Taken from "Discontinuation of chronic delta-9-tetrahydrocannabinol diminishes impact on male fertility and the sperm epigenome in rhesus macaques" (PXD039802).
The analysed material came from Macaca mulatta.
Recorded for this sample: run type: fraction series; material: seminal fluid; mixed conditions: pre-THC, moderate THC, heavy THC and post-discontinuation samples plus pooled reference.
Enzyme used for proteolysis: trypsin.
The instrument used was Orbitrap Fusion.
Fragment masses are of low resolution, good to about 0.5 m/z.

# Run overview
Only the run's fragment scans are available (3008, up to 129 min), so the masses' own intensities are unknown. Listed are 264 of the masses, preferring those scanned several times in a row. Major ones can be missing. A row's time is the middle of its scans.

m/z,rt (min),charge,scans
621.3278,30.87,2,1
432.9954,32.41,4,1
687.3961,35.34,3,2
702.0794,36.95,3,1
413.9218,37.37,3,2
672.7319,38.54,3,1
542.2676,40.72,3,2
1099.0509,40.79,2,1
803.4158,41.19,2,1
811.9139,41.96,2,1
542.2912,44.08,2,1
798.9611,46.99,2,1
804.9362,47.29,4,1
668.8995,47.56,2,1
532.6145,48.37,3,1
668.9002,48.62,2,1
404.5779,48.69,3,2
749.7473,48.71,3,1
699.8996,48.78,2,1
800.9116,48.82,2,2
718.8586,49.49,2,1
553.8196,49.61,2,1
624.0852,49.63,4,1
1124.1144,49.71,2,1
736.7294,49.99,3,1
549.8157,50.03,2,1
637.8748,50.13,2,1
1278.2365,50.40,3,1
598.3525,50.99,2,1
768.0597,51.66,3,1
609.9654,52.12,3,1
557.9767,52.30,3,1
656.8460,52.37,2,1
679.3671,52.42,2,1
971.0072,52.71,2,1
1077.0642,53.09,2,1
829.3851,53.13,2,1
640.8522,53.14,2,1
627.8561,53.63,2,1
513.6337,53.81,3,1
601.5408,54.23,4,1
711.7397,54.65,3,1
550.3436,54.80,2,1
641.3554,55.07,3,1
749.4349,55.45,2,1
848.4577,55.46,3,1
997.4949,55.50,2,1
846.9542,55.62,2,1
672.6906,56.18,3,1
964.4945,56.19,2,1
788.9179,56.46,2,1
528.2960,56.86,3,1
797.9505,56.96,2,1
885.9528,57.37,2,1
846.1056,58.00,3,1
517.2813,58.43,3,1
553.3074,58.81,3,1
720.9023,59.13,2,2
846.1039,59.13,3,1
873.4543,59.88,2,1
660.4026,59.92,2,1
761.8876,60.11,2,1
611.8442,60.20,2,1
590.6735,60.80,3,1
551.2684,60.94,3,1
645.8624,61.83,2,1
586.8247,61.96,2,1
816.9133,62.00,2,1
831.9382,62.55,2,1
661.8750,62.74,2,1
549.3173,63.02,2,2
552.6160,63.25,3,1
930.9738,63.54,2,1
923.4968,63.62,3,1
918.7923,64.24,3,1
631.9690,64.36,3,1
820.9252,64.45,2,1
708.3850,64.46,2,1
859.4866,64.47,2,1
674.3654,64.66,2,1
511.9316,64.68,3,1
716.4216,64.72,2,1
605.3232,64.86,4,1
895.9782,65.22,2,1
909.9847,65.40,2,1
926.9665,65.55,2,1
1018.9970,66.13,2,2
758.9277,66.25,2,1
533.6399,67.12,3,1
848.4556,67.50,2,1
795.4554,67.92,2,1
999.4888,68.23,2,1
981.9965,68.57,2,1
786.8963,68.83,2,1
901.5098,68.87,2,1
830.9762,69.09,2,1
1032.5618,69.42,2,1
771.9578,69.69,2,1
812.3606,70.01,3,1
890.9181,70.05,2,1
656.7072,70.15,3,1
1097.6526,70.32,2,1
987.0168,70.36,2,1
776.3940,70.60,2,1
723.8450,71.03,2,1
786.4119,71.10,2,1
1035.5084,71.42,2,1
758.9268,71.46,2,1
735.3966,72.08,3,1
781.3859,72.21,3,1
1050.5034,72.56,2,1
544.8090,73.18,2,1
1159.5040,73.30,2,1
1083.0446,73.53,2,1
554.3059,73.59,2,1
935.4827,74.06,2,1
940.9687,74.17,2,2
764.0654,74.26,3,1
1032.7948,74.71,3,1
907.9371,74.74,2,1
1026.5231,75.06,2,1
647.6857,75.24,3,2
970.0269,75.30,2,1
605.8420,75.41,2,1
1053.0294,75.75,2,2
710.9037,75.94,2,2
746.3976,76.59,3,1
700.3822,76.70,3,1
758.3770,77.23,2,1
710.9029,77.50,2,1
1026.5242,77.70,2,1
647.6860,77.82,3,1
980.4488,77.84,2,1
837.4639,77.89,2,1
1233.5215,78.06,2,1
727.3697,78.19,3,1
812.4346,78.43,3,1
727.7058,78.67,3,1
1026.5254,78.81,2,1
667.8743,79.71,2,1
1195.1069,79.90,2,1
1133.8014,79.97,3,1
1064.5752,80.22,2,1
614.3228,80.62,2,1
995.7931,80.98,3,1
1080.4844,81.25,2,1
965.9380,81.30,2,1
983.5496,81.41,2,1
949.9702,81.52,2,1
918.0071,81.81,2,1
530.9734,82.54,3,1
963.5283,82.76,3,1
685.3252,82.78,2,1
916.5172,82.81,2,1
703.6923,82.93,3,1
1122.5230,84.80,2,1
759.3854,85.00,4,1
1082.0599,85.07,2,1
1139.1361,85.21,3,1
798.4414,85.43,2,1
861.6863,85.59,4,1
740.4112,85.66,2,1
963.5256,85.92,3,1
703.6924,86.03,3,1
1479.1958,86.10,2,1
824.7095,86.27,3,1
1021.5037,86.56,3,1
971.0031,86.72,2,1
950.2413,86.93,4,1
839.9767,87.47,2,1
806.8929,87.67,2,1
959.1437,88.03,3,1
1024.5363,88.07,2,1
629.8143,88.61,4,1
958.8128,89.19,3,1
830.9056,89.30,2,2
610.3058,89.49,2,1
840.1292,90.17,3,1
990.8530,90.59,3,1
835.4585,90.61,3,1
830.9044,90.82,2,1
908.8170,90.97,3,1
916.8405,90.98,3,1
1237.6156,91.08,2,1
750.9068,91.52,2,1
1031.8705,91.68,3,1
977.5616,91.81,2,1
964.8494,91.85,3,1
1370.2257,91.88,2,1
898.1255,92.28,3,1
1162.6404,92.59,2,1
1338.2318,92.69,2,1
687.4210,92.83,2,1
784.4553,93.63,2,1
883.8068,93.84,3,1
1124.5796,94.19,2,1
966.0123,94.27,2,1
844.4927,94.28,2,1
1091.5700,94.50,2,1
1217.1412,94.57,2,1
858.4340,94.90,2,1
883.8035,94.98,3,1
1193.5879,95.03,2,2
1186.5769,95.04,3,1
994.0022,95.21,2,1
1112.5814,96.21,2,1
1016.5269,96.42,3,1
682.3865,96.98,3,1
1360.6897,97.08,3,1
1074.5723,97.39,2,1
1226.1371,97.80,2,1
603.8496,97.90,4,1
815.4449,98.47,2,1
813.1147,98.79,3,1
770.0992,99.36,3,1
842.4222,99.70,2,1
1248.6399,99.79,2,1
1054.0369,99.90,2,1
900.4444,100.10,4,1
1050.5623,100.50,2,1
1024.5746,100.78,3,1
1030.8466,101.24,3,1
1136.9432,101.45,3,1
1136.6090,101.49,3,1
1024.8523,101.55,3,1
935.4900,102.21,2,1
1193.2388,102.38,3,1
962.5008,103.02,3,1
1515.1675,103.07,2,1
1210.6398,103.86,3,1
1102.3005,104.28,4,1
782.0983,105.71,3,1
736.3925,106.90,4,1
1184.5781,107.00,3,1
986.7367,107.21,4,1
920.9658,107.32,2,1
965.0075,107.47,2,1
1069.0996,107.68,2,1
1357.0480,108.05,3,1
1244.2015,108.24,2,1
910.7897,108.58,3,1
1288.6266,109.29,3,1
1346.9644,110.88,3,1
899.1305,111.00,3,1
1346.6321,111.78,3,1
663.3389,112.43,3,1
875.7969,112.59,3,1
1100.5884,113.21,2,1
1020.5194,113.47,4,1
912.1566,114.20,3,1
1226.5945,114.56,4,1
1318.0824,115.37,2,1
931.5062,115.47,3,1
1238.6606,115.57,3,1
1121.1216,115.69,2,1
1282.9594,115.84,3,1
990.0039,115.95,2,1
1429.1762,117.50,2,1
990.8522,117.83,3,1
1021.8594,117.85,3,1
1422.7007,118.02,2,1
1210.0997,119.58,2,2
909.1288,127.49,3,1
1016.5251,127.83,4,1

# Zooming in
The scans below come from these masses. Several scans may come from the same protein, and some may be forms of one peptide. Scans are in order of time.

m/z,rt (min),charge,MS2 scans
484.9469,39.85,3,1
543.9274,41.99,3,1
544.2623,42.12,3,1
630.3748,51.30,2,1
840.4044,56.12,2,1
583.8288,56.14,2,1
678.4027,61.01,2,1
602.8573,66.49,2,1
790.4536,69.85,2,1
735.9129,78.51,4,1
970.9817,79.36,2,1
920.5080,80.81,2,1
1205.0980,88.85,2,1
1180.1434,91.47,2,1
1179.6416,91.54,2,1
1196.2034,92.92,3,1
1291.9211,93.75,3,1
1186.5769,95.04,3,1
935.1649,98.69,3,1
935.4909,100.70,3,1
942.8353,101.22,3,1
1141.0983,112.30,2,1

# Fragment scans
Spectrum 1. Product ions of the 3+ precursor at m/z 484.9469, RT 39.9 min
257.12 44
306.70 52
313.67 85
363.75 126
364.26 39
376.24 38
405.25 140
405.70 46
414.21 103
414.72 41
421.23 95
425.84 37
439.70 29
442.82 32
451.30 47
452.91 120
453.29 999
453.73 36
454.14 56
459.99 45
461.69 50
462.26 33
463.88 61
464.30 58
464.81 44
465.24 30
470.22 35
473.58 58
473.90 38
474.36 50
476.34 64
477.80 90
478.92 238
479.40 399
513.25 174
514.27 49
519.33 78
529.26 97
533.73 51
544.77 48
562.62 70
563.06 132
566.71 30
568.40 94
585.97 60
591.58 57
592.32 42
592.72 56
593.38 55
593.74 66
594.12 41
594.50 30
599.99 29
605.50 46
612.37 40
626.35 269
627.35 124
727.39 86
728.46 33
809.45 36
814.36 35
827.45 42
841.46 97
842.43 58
Leading candidate: [TMTpro]-AHVNTPPLGSR (99%)
From: Carbonic anhydrase (CA6, F7GGG0)
Assigned peaks:
y5	529.26
y6	626.35
y6^2+	313.67
y7	727.39
y8	841.46
y8^2+	421.23
b1	376.24
b2	513.25
b3	612.37
b4^2+	363.75
b5	827.45
b5-H2O	809.45
b5-H2O^2+	405.25
b5^2+ or y4-H2O	414.21
p-H2O^3+	478.92
b2 isotope	514.27
y6 isotope	627.35
y7 isotope	728.46
y8 isotope	842.43

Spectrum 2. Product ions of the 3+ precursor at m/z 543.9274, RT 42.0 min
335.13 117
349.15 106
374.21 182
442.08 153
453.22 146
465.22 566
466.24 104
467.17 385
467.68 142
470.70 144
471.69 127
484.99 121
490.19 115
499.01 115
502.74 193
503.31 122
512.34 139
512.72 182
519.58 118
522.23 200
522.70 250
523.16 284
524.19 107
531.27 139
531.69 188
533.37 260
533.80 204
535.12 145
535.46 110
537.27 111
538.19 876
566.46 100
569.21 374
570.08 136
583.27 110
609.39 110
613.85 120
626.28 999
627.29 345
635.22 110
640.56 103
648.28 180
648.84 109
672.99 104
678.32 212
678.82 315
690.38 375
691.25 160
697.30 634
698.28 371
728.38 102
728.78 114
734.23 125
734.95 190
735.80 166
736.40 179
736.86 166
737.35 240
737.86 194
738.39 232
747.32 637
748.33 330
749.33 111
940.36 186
Leading candidate: [TMTpro]-C[Carbamidomethyl]PQGWAGPHC[Carbamidomethyl]R (99%)
From: Multiple epidermal growth factor-like domains protein 8 (MEGF8, A0A1D5Q5S1)
Assigned peaks:
y2	335.13
y4	569.21
y5	626.28
y6	697.30
y6^2+	349.15
y7^2+	442.08
y8	940.36
y8^2+	470.70
y10^2+	583.27
b1	465.22
b3	690.38
b4	747.32
b5^2+	467.17
b6^2+	502.74
b7^2+	531.27
b9^2+	648.28
b10^2+	728.38
p-H2O^3+	538.19
b1 isotope	466.24
y4 isotope	570.08
y5 isotope	627.29
b3 isotope	691.25
y6 isotope	698.28
b4 isotope	748.33

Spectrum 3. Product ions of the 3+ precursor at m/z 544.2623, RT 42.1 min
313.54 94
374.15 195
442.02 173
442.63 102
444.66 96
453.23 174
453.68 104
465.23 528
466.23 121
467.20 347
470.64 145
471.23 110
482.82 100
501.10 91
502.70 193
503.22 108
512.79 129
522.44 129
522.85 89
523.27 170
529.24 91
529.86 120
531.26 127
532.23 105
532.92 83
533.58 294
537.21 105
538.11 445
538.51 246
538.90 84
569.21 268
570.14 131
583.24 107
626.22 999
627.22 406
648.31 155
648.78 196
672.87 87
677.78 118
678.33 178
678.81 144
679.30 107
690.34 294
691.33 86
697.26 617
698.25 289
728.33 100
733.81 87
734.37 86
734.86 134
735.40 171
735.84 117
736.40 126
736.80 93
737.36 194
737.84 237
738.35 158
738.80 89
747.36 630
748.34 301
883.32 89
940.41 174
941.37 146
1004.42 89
Leading candidate: [TMTpro]-C[Carbamidomethyl]PQGWAGPHC[Carbamidomethyl]R selected as M+1 (99%)
From: Multiple epidermal growth factor-like domains protein 8 (MEGF8, A0A1D5Q5S1)
Assigned peaks:
y4	569.21
y5	626.22
y5^2+	313.54
y6	697.26
y7	883.32
y8	940.41
y8^2+	470.64
y10^2+	583.24
b1	465.23
b3	690.34
b4	747.36
b5^2+	467.20
b6	1004.42
b6^2+	502.70
b7^2+	531.26
b9^2+	648.31
b10^2+	728.33
p-H2O^3+	538.11
b1 isotope	466.23
y4 isotope	570.14
y5 isotope	627.22
b3 isotope	691.33
y6 isotope	698.25
b4 isotope	748.34

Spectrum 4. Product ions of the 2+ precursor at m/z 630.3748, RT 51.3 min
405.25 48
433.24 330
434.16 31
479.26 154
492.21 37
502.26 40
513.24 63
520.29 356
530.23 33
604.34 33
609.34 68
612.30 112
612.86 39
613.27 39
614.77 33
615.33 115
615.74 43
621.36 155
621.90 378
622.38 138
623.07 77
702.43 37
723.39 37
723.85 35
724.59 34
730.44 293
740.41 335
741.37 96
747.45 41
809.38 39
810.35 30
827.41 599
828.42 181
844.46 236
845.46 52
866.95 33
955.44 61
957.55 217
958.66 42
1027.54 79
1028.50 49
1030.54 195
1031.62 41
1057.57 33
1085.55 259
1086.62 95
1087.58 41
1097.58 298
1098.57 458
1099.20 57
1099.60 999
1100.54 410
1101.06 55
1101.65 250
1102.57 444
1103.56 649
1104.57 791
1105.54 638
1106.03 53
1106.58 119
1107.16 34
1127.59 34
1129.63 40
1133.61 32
Leading candidate: [TMTpro]-QSPINLQR (99%)
From: Carbonic anhydrase (CA6, F7GGG0)
Assigned peaks:
y4	530.23
y6	740.41
y7	827.41
b1	433.24
b2	520.29
b4	730.44
b5	844.46
b6	957.55
b7	1085.55
y4-NH3	513.24
y6-NH3	723.39
y7-H2O	809.38
b2-H2O	502.26
a1	405.25
a2	492.21
a4	702.43
a7	1057.57
p-H2O^2+	621.36
b1 isotope	434.16
y6 isotope	741.37
y7 isotope	828.42
b5 isotope	845.46
b6 isotope	958.66
b7 isotope	1086.62

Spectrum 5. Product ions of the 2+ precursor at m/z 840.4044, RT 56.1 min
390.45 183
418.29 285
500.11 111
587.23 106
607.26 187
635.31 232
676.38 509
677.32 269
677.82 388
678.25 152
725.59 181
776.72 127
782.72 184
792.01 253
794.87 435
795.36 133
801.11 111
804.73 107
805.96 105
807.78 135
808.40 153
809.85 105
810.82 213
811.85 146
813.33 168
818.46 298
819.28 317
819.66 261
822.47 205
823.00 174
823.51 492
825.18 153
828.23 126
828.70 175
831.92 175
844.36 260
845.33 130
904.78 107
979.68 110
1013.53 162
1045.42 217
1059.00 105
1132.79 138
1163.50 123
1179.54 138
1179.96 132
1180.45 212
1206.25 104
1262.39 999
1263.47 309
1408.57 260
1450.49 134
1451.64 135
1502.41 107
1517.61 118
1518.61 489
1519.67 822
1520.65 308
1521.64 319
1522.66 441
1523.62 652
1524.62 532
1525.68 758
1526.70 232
Leading candidate: [TMTpro]-LGC[Carbamidomethyl]GGSPC[Carbamidomethyl]SPMPR (99%)
From: Multiple epidermal growth factor-like domains protein 8 (MEGF8, A0A1D5Q5S1)
Assigned peaks:
y4	500.11
y5	587.23
y7	844.36
y10	1045.42
y12	1262.39
b1	418.29
b3	635.31
b9	1180.45
b11	1408.57
b6-H2O	818.46
a3	607.26
a6	808.40
y7 isotope	845.33
y12 isotope	1263.47

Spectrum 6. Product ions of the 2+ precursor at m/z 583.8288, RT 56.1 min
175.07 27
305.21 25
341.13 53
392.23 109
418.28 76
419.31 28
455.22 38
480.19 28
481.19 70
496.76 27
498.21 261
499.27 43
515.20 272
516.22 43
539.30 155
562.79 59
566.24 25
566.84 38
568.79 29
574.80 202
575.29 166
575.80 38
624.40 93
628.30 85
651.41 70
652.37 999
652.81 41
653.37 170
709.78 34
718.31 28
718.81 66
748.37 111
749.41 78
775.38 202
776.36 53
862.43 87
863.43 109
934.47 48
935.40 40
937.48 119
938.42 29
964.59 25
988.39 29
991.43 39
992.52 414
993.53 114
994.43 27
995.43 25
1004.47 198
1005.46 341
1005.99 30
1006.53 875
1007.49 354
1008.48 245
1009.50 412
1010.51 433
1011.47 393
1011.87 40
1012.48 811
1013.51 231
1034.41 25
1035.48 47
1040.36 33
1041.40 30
Leading candidate: [TMTpro]-SFNLPER (90%)
From: A disintegrin and metalloproteinase with thrombospondin motifs 18 (ADAMTS18, F6Q262)
Assigned peaks:
y1	175.07
y5	628.30
y6	775.38
b1	392.23
b2	539.30
b3	653.37
b5	863.43
b6	992.52
b4-H2O	748.37
p-H2O^2+	574.80
y6 isotope	776.36
b6 isotope	993.53

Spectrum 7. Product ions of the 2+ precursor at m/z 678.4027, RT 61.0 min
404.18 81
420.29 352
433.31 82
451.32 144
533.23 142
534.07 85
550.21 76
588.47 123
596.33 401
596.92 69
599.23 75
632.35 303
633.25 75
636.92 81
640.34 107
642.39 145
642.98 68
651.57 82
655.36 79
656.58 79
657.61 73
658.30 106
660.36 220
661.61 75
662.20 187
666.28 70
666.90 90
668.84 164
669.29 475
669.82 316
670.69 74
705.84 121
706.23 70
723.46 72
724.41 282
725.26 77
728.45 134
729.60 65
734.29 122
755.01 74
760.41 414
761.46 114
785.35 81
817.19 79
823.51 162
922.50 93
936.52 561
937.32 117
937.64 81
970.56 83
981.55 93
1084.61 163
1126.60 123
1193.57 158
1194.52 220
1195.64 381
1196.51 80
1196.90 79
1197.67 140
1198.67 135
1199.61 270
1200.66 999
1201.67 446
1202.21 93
Leading candidate: [TMTpro]-DLVQPINPR (99%)
From: Growth arrest-specific protein 6 (GAS6, A0A5F8AP62)
Assigned peaks:
y5	596.33
y6	724.41
y7	823.51
y8	936.52
b1	420.29
b2	533.23
b3	632.35
b4	760.41
b6	970.56
b7	1084.61
p-H2O^2+	669.29
b3 isotope	633.25
y6 isotope	725.26
b4 isotope	761.46

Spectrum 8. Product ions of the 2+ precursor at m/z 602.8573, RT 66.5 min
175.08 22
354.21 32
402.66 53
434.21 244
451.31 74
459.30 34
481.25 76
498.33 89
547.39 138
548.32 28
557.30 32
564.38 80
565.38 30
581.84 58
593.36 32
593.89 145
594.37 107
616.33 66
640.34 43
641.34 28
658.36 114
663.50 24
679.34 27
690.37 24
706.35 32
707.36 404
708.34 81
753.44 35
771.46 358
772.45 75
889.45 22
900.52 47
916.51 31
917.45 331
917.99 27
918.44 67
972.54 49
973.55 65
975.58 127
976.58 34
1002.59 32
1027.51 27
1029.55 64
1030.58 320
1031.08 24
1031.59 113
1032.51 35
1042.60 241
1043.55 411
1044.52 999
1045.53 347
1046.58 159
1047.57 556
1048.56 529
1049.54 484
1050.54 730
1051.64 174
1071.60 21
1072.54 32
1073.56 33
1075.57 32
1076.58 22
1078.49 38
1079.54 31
Leading candidate: [TMTpro]-EIC[Carbamidomethyl]PLIR (99%)
From: BPI fold containing family A member 2 (BPIFA2, A0A5F7ZW96)
Assigned peaks:
y1	175.08
y4	498.33
y5	658.36
y6	771.46
b1	434.21
b2	547.39
b3	707.36
b5	917.45
b6	1030.58
y4-NH3	481.25
y5-H2O	640.34
y6-H2O	753.44
a3	679.34
a5	889.45
a6	1002.59
p-H2O^2+	593.89
b2 isotope	548.32
b3 isotope	708.34
y6 isotope	772.45

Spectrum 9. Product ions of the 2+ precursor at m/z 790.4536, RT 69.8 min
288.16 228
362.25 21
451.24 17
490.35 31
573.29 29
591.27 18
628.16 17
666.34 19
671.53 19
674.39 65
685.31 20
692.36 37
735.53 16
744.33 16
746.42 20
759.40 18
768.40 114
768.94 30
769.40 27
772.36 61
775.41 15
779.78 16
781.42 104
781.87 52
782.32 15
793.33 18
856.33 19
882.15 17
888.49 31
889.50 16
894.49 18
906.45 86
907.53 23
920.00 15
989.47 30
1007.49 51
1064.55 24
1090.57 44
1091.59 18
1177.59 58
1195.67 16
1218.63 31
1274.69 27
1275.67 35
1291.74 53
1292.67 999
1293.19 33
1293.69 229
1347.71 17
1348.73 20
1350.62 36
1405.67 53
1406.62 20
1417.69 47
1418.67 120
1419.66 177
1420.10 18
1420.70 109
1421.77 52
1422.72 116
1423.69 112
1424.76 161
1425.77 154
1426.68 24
Leading candidate: [TMTpro]-GQTTTLTGLDIR (99%)
From: Carbonic anhydrase (CA6, F7GGG0)
Assigned peaks:
y2	288.16
y10	1090.57
y11	1218.63
b1	362.25
b2	490.35
b3	591.27
b4	692.36
b6	906.45
b7	1007.49
b8	1064.55
b9	1177.59
b10	1292.67
b11	1405.67
b5-H2O	775.41
b10-H2O	1274.69
b10-NH3	1275.67
p-H2O^2+	781.42
b6 isotope	907.53
y10 isotope	1091.59
b11 isotope	1406.62

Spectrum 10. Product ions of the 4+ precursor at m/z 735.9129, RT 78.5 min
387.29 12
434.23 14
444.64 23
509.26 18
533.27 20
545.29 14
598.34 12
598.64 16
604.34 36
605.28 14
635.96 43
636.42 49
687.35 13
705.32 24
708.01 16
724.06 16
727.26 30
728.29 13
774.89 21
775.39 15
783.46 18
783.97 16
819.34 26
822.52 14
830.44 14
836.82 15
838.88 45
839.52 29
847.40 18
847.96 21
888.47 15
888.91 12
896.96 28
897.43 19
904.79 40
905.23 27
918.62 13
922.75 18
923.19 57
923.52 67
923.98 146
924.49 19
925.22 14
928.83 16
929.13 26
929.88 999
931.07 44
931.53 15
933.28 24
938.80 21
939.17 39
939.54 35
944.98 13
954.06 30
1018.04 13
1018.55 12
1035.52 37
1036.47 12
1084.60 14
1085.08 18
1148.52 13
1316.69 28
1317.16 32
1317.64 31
Leading candidate: [TMTpro]-EVATNSELVQSGK[TMTpro]SEISELRR (99%)
From: Keratin, type I cytoskeletal 14 (KRT15, F7H312) (or a close relative)
Assigned peaks:
y13^2+	896.96
b2	533.27
b3	604.34
b4	705.32
b5	819.34
b7	1035.52
b3 isotope	605.28
b7 isotope	1036.47

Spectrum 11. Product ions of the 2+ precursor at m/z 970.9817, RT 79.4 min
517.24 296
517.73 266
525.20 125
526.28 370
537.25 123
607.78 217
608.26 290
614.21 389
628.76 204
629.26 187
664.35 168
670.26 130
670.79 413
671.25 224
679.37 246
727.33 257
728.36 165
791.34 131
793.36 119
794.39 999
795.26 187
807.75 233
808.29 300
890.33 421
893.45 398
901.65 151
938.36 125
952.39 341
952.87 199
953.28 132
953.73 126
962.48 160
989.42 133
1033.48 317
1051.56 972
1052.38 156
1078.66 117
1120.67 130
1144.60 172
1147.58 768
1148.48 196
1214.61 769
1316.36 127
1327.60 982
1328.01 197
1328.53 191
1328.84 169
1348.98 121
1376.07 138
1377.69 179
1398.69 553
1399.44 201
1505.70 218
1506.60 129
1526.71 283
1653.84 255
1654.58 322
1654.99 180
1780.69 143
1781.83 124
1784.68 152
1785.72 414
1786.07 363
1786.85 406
Leading candidate: [TMTpro]-MTAADGTVYIAQQMH (99%)
From: Carbonic anhydrase (CA6, F7GGG0)
Assigned peaks:
y5	614.21
y6	727.33
y7	890.33
y8	989.42
y10	1147.58
y14	1505.70
b2	537.25
b3	608.26
b4	679.37
b5	794.39
b7	952.39
b8	1051.56
b9	1214.61
b10	1327.60
b11	1398.69
b12	1526.71
b14	1785.72
y4-H2O	525.20
b8-H2O	1033.48
b5 isotope	795.26
b8 isotope	1052.38
y10 isotope	1148.48
y14 isotope	1506.60

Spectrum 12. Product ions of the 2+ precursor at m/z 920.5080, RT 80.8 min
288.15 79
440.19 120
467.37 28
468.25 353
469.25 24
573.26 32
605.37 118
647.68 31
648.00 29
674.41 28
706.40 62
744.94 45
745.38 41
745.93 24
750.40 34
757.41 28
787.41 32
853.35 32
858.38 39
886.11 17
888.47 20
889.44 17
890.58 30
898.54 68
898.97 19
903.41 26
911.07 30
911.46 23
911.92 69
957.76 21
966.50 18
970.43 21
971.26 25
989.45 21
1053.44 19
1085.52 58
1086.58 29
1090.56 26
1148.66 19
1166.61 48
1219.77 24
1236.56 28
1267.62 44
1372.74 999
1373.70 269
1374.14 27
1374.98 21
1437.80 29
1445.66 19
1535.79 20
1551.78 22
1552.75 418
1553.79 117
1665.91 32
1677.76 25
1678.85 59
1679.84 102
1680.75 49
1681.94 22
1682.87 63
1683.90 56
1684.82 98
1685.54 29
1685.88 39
Relative to scan 9, the neutral mass is about 260.11 Da heavier. The peaks in common include scan 9's y2 and y10. Moved by the same mass: scan 9's b2 to 750.40 (b4 here), b6 to 1166.61 (b8 here), b7 to 1267.62 (b9 here), b9 to 1437.80 (b11 here), b10 to 1552.75 (b12 here).
Leading candidate: [TMTpro]-YPGQTTTLTGLDIR (99%)
From: Carbonic anhydrase (CA6, F7GGG0)
Assigned peaks:
y2	288.15
y5	573.26
y6	674.41
y7	787.41
y8	888.47
y9	989.45
y10	1090.56
y13	1372.74
b1	468.25
b4	750.40
b7	1053.44
b8	1166.61
b9	1267.62
b11	1437.80
b12	1552.75
b13	1665.91
b3-NH3	605.37
b8-H2O	1148.66
b12-NH3	1535.79
a1	440.19
p-H2O^2+	911.46
b1 isotope	469.25
y13 isotope	1373.70
b12 isotope	1553.79

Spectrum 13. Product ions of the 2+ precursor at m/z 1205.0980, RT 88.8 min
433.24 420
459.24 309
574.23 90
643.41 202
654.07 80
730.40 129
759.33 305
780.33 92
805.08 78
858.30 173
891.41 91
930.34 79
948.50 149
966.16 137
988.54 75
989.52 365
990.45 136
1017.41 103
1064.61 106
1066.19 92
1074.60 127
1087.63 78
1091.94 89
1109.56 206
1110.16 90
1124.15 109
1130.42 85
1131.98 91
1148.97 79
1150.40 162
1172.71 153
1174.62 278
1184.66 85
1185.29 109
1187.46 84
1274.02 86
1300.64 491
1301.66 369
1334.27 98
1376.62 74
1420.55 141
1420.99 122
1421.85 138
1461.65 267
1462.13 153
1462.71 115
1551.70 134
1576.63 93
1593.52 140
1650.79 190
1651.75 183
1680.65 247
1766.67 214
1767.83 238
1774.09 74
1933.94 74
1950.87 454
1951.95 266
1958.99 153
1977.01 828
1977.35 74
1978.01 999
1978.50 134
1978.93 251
Leading candidate: unknown

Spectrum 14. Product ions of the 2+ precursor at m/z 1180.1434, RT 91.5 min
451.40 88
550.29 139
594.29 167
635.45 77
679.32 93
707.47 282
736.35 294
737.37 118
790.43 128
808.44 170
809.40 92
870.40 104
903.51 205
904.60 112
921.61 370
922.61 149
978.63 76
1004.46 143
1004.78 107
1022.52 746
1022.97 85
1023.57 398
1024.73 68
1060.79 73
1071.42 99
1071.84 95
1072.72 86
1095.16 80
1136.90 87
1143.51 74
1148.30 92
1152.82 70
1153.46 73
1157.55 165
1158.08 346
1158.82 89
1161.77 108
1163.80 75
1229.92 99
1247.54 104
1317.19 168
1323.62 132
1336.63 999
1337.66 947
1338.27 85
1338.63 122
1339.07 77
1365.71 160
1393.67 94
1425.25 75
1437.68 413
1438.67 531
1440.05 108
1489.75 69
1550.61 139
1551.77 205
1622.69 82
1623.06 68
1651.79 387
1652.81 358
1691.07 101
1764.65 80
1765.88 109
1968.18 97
Leading candidate: [TMTpro]-STTITLTPSAETDVSLVYR selected as M+1 (90%)
From: Multiple epidermal growth factor-like domains protein 8 (MEGF8, A0A1D5Q5S1)
Assigned peaks:
y4	550.29
y6	736.35
y12	1336.63
y13	1437.68
y14	1550.61
y15	1651.79
b3	594.29
b4	707.47
b5	808.44
b6	921.61
b7	1022.52
b13	1622.69
b5-H2O	790.43
b6-H2O	903.51
b7-H2O	1004.46
b12-H2O	1489.75
a4	679.32
y6 isotope	737.37
b5 isotope	809.40
b6-H2O isotope	904.60
b6 isotope	922.61
y12 isotope	1337.66
y15 isotope	1652.81

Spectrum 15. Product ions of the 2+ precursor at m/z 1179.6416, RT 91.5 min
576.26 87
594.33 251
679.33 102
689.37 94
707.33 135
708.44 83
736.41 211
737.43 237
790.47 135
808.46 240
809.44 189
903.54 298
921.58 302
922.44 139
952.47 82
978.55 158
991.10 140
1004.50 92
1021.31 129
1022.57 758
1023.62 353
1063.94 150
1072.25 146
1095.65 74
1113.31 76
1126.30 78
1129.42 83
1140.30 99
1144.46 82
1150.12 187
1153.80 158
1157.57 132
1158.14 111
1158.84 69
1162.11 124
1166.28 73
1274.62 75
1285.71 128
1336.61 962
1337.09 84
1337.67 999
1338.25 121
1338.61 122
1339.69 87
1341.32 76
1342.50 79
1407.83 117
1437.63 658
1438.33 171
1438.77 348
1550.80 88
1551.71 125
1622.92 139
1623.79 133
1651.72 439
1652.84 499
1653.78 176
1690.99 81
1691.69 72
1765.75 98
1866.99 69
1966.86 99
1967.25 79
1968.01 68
Leading candidate: [TMTpro]-STTITLTPSAETDVSLVYR (90%)
From: Multiple epidermal growth factor-like domains protein 8 (MEGF8, A0A1D5Q5S1)
Assigned peaks:
y6	736.41
y8	952.47
y12	1336.61
y13	1437.63
y14	1550.80
y15	1651.72
y18	1966.86
b3	594.33
b4	707.33
b5	808.46
b6	921.58
b7	1022.57
b13	1622.92
b3-H2O	576.26
b4-H2O	689.37
b5-H2O	790.47
b6-H2O	903.54
b7-H2O	1004.50
a4	679.33
b6 isotope	922.44
b7 isotope	1023.62
b13 isotope	1623.79
y15 isotope	1652.84

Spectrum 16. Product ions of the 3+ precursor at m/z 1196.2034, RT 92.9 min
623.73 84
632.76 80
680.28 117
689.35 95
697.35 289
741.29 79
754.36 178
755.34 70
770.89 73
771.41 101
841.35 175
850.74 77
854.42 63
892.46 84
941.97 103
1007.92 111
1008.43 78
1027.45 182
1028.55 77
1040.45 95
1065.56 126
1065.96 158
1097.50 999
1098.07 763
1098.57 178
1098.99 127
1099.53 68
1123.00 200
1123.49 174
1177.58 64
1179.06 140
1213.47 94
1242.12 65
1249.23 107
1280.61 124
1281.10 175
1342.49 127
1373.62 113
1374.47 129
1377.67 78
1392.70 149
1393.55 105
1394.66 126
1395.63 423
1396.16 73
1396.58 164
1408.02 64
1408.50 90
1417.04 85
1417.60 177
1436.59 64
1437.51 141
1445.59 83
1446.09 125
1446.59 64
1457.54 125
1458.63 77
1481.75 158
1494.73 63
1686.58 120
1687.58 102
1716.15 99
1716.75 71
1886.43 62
Leading candidate: [TMTpro]-GFTMIGEHSIYC[Carbamidomethyl]TVNDDEGEWSGPPPAC[Carbamidomethyl]R (99%)
From: Complement decay-accelerating factor (CD55, A0A1D5QPW5)
Assigned peaks:
y6	697.35
y7	754.36
y8	841.35
y9	1027.45
y11	1213.47
y12	1342.49
y13	1457.54
y15	1686.58
b4	741.29
b5	854.42
b7	1040.45
b8	1177.58
b9^2+	632.76
b10	1377.67
b10^2+	689.35
b11^2+	770.89
b12^2+	850.74
b15^2+	1007.92
b16^2+	1065.96
b17^2+	1123.00
b20^2+	1280.61
b21^2+	1373.62
b22^2+	1417.60
b23^2+	1446.09
y6-NH3	680.28
b14-H2O^2+	941.97
b22-H2O^2+	1408.02
b23-H2O^2+	1436.59
y7 isotope	755.34
y9 isotope	1028.55
y13 isotope	1458.63
y15 isotope	1687.58

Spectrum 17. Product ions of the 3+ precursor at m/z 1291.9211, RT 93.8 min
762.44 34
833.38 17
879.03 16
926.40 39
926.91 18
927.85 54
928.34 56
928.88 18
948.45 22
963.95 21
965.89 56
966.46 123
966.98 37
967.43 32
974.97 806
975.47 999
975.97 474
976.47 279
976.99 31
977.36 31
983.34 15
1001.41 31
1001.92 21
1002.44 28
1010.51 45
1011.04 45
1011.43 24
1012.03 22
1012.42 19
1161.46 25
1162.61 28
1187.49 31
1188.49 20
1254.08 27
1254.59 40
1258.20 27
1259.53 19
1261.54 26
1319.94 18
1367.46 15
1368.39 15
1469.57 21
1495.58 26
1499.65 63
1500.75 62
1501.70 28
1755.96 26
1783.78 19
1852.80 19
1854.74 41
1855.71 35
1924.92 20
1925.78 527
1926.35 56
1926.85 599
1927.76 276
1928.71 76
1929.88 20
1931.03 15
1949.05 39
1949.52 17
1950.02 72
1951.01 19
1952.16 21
Leading candidate: [TMTpro]-DPEC[Carbamidomethyl]SWC[Carbamidomethyl]QGAC[Carbamidomethyl]QAAPPPGTPLGAC[Carbamidomethyl]PAASC[Carbamidomethyl]LGLGR (90%)
From: Multiple epidermal growth factor-like domains protein 8 (MEGF8, A0A1D5Q5S1)
Assigned peaks:
y7	762.44
y8	833.38
y11	1161.46
y15	1499.65
y19^2+	926.40
y20	1949.05
y20^2+	975.47
y21^2+	1010.51
y26^2+	1254.08
b10	1495.58
b13	1854.74
b14	1925.78
y20-NH3^2+ or y20-H2O^2+	966.46
y15 isotope	1500.75
b13 isotope	1855.71

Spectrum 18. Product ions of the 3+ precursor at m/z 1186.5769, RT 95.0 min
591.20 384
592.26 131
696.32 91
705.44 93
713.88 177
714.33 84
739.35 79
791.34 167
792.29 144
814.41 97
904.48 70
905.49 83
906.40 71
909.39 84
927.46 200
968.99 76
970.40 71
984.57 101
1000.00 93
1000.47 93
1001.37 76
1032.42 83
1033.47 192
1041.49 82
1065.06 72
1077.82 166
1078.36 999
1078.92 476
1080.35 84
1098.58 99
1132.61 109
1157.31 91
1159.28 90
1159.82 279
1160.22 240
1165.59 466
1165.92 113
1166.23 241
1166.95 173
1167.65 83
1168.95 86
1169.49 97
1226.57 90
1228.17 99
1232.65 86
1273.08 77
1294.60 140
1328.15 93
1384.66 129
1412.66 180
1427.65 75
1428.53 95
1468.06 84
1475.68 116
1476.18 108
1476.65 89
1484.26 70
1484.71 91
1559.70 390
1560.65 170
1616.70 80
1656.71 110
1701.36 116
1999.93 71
Leading candidate: [TMTpro]-LTGYETQEGEFPM[Oxidation]VNN[Deamidated]GHTVQISLPSTMR (75%); alternatively [TMTpro]-LTGYETQEGEFPM[Oxidation]VNNGHTVQ[Deamidated]ISLPSTMR (10%); alternatively [TMTpro]-LTGYETQEGEFPM[Oxidation]VN[Deamidated]NGHTVQISLPSTMR (5%)
The fragments leave the site open.
From: Carbonic anhydrase (CA6, F7GGG0)
Assigned peaks (top candidate):
y5	591.20
y7	791.34
y8	904.48
y9	1032.42
y11	1232.65
y13^2+	713.88
y21^2+	1166.95
b4	739.35
b8	1226.57
b10	1412.66
b11	1559.70
b12	1656.71
b23^2+	1427.65
b24^2+	1484.71
b15-NH3	1999.93
y18^2+ or b15-H2O^2+	1000.00
a10 or b22^2+	1384.66
b24-NH3^2+ or b24-H2O^2+	1475.68
y5 isotope	592.26
b11 isotope	1560.65

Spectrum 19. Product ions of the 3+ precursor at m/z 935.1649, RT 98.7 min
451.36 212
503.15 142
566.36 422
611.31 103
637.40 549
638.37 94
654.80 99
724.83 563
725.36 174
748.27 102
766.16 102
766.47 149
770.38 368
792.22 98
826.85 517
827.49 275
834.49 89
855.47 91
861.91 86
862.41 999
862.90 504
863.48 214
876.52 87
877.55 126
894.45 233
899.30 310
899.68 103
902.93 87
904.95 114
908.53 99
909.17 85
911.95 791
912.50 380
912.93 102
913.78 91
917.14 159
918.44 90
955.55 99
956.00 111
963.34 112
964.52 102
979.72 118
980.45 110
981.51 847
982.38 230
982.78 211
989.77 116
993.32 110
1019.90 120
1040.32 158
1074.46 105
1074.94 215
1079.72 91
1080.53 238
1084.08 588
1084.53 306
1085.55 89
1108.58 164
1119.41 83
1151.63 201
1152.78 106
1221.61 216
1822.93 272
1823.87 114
Leading candidate: [TMTpro]-VVYGGGAAEISC[Carbamidomethyl]ALAVSQEADK[TMTpro] (99%)
From: T-complex protein 1 subunit epsilon (CCT5, A0A1D5Q8I4)
Assigned peaks:
y1	451.36
y2	566.36
y3	637.40
y4	766.47
y5	894.45
y6	981.51
y7	1080.53
y8	1151.63
y12^2+	792.22
b7	908.53
b9	1108.58
b10	1221.61
b11^2+	654.80
b13^2+	770.38
b14^2+	826.85
b15^2+	862.41
b16	1822.93
b16^2+	911.95
b17^2+	956.00
b18^2+	1019.90
b19^2+	1084.08
y5-H2O	876.52
y5-NH3	877.55
y6 isotope	982.38
y8 isotope	1152.78
b16 isotope	1823.87

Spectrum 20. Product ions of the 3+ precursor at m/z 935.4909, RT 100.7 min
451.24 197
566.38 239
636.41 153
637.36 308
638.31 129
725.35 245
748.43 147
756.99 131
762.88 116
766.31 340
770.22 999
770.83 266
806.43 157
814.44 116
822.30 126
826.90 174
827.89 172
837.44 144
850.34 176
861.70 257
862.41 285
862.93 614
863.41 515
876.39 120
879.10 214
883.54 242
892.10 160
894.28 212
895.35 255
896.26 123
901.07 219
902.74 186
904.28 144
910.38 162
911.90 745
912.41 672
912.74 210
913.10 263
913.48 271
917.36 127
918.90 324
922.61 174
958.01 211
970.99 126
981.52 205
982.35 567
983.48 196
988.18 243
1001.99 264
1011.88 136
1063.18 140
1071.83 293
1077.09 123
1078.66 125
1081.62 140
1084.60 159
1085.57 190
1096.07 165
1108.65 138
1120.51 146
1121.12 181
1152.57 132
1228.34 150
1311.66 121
Compared with scan 19, this peptide measures about 0.98 Da heavier. Shared peaks include scan 19's b9, b13^2+, b14^2+, b16^2+, y1, y2, y3 and y4.
Leading candidate: [TMTpro]-VVYGGGAAEISC[Carbamidomethyl]ALAVSQ[Deamidated]EADK[TMTpro] (85%)
From: T-complex protein 1 subunit epsilon (CCT5, A0A1D5Q8I4)
Assigned peaks:
y1	451.24
y2	566.38
y3	637.36
y4	766.31
y5	895.35
y6	982.35
y7	1081.62
y8	1152.57
b6	837.44
b9	1108.65
b13^2+	770.22
b14^2+	826.90
b15^2+	862.93
b16^2+	911.90
b19^2+	1084.60
y5 isotope	896.26
y6 isotope	983.48

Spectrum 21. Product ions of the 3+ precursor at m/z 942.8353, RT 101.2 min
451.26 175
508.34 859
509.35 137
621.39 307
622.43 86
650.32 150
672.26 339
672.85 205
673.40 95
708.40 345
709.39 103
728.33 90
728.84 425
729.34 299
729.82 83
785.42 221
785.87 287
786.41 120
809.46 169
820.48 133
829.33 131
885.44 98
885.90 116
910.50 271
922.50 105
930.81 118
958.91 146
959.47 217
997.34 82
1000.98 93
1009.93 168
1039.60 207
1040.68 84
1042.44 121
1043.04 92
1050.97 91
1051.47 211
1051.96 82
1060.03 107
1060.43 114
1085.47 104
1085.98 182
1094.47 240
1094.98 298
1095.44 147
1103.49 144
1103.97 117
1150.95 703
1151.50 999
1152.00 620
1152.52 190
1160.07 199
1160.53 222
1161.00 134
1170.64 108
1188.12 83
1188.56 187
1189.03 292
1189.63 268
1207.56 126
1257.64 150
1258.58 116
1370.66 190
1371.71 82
Leading candidate: no reliable match

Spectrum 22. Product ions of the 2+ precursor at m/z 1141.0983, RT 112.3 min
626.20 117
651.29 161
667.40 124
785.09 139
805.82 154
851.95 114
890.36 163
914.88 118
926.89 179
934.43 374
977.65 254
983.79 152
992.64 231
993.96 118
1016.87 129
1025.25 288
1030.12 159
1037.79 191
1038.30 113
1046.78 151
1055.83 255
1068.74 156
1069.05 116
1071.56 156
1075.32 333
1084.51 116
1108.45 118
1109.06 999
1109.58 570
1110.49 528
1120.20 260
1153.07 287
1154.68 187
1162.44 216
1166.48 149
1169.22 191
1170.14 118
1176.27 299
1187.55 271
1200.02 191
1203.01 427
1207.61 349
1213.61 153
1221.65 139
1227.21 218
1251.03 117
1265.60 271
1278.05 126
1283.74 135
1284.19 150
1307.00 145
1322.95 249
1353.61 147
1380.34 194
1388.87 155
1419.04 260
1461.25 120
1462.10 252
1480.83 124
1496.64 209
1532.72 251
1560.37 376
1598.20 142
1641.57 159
Leading candidate: [TMTpro]-QM[Oxidation]AEIAVNAVLTVADMER (60%)
From: T-complex protein 1 subunit epsilon (CCT5, A0A1D5Q8I4), if the peptide is right
Assigned peaks:
y8	934.43
y13	1388.87
b3	651.29

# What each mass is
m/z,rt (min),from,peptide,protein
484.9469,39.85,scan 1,[TMTpro]-AHVNTPPLGSR,CA6
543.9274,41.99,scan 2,[TMTpro]-C[Carbamidomethyl]PQGWAGPHC[Carbamidomethyl]R,MEGF8
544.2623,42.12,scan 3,[TMTpro]-C[Carbamidomethyl]PQGWAGPHC[Carbamidomethyl]R selected as M+1,MEGF8
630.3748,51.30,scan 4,[TMTpro]-QSPINLQR,CA6
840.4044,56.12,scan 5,[TMTpro]-LGC[Carbamidomethyl]GGSPC[Carbamidomethyl]SPMPR,MEGF8
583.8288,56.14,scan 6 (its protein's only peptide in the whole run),[TMTpro]-SFNLPER,ADAMTS18 (rests on one peptide)
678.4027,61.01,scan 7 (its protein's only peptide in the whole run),[TMTpro]-DLVQPINPR,GAS6 (rests on one peptide)
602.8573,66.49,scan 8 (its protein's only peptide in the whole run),[TMTpro]-EIC[Carbamidomethyl]PLIR,BPIFA2 (rests on one peptide)
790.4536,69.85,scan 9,[TMTpro]-GQTTTLTGLDIR,CA6
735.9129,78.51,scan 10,[TMTpro]-EVATNSELVQSGK[TMTpro]SEISELRR,KRT15 (or a close relative)
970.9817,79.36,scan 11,[TMTpro]-MTAADGTVYIAQQMH,CA6
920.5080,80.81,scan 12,[TMTpro]-YPGQTTTLTGLDIR,CA6
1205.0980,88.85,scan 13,unknown,-
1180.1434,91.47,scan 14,[TMTpro]-STTITLTPSAETDVSLVYR selected as M+1,MEGF8
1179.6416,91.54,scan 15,[TMTpro]-STTITLTPSAETDVSLVYR,MEGF8
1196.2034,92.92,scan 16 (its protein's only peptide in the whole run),[TMTpro]-GFTMIGEHSIYC[Carbamidomethyl]TVNDDEGEWSGPPPAC[Carbamidomethyl]R,CD55 (rests on one peptide)
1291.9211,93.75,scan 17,[TMTpro]-DPEC[Carbamidomethyl]SWC[Carbamidomethyl]QGAC[Carbamidomethyl]QAAPPPGTPLGAC[Carbamidomethyl]PAASC[Carbamidomethyl]LGLGR,MEGF8
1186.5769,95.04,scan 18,[TMTpro]-LTGYETQEGEFPM[Oxidation]VNN[Deamidated]GHTVQISLPSTMR (site uncertain),CA6
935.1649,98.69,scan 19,[TMTpro]-VVYGGGAAEISC[Carbamidomethyl]ALAVSQEADK[TMTpro],CCT5
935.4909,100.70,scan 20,[TMTpro]-VVYGGGAAEISC[Carbamidomethyl]ALAVSQ[Deamidated]EADK[TMTpro],CCT5
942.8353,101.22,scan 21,unknown,-
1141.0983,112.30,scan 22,[TMTpro]-QM[Oxidation]AEIAVNAVLTVADMER (uncertain),"CCT5, if the peptide is right"

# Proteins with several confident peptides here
- Scans 1, 4, 9, 11, 12 and 18: 6 peptides of Carbonic anhydrase (CA6, F7GGG0). These scans cover residues 51-58, 72-115, 193-206 and 302-312 of its 336 residues.
- Scans 2, 3, 5, 14, 15 and 17: 4 peptides of Multiple epidermal growth factor-like domains protein 8 (MEGF8, A0A1D5Q5S1). These scans cover residues 574-607, 705-723, 1435-1445 and 1852-1864 of its 2789 residues.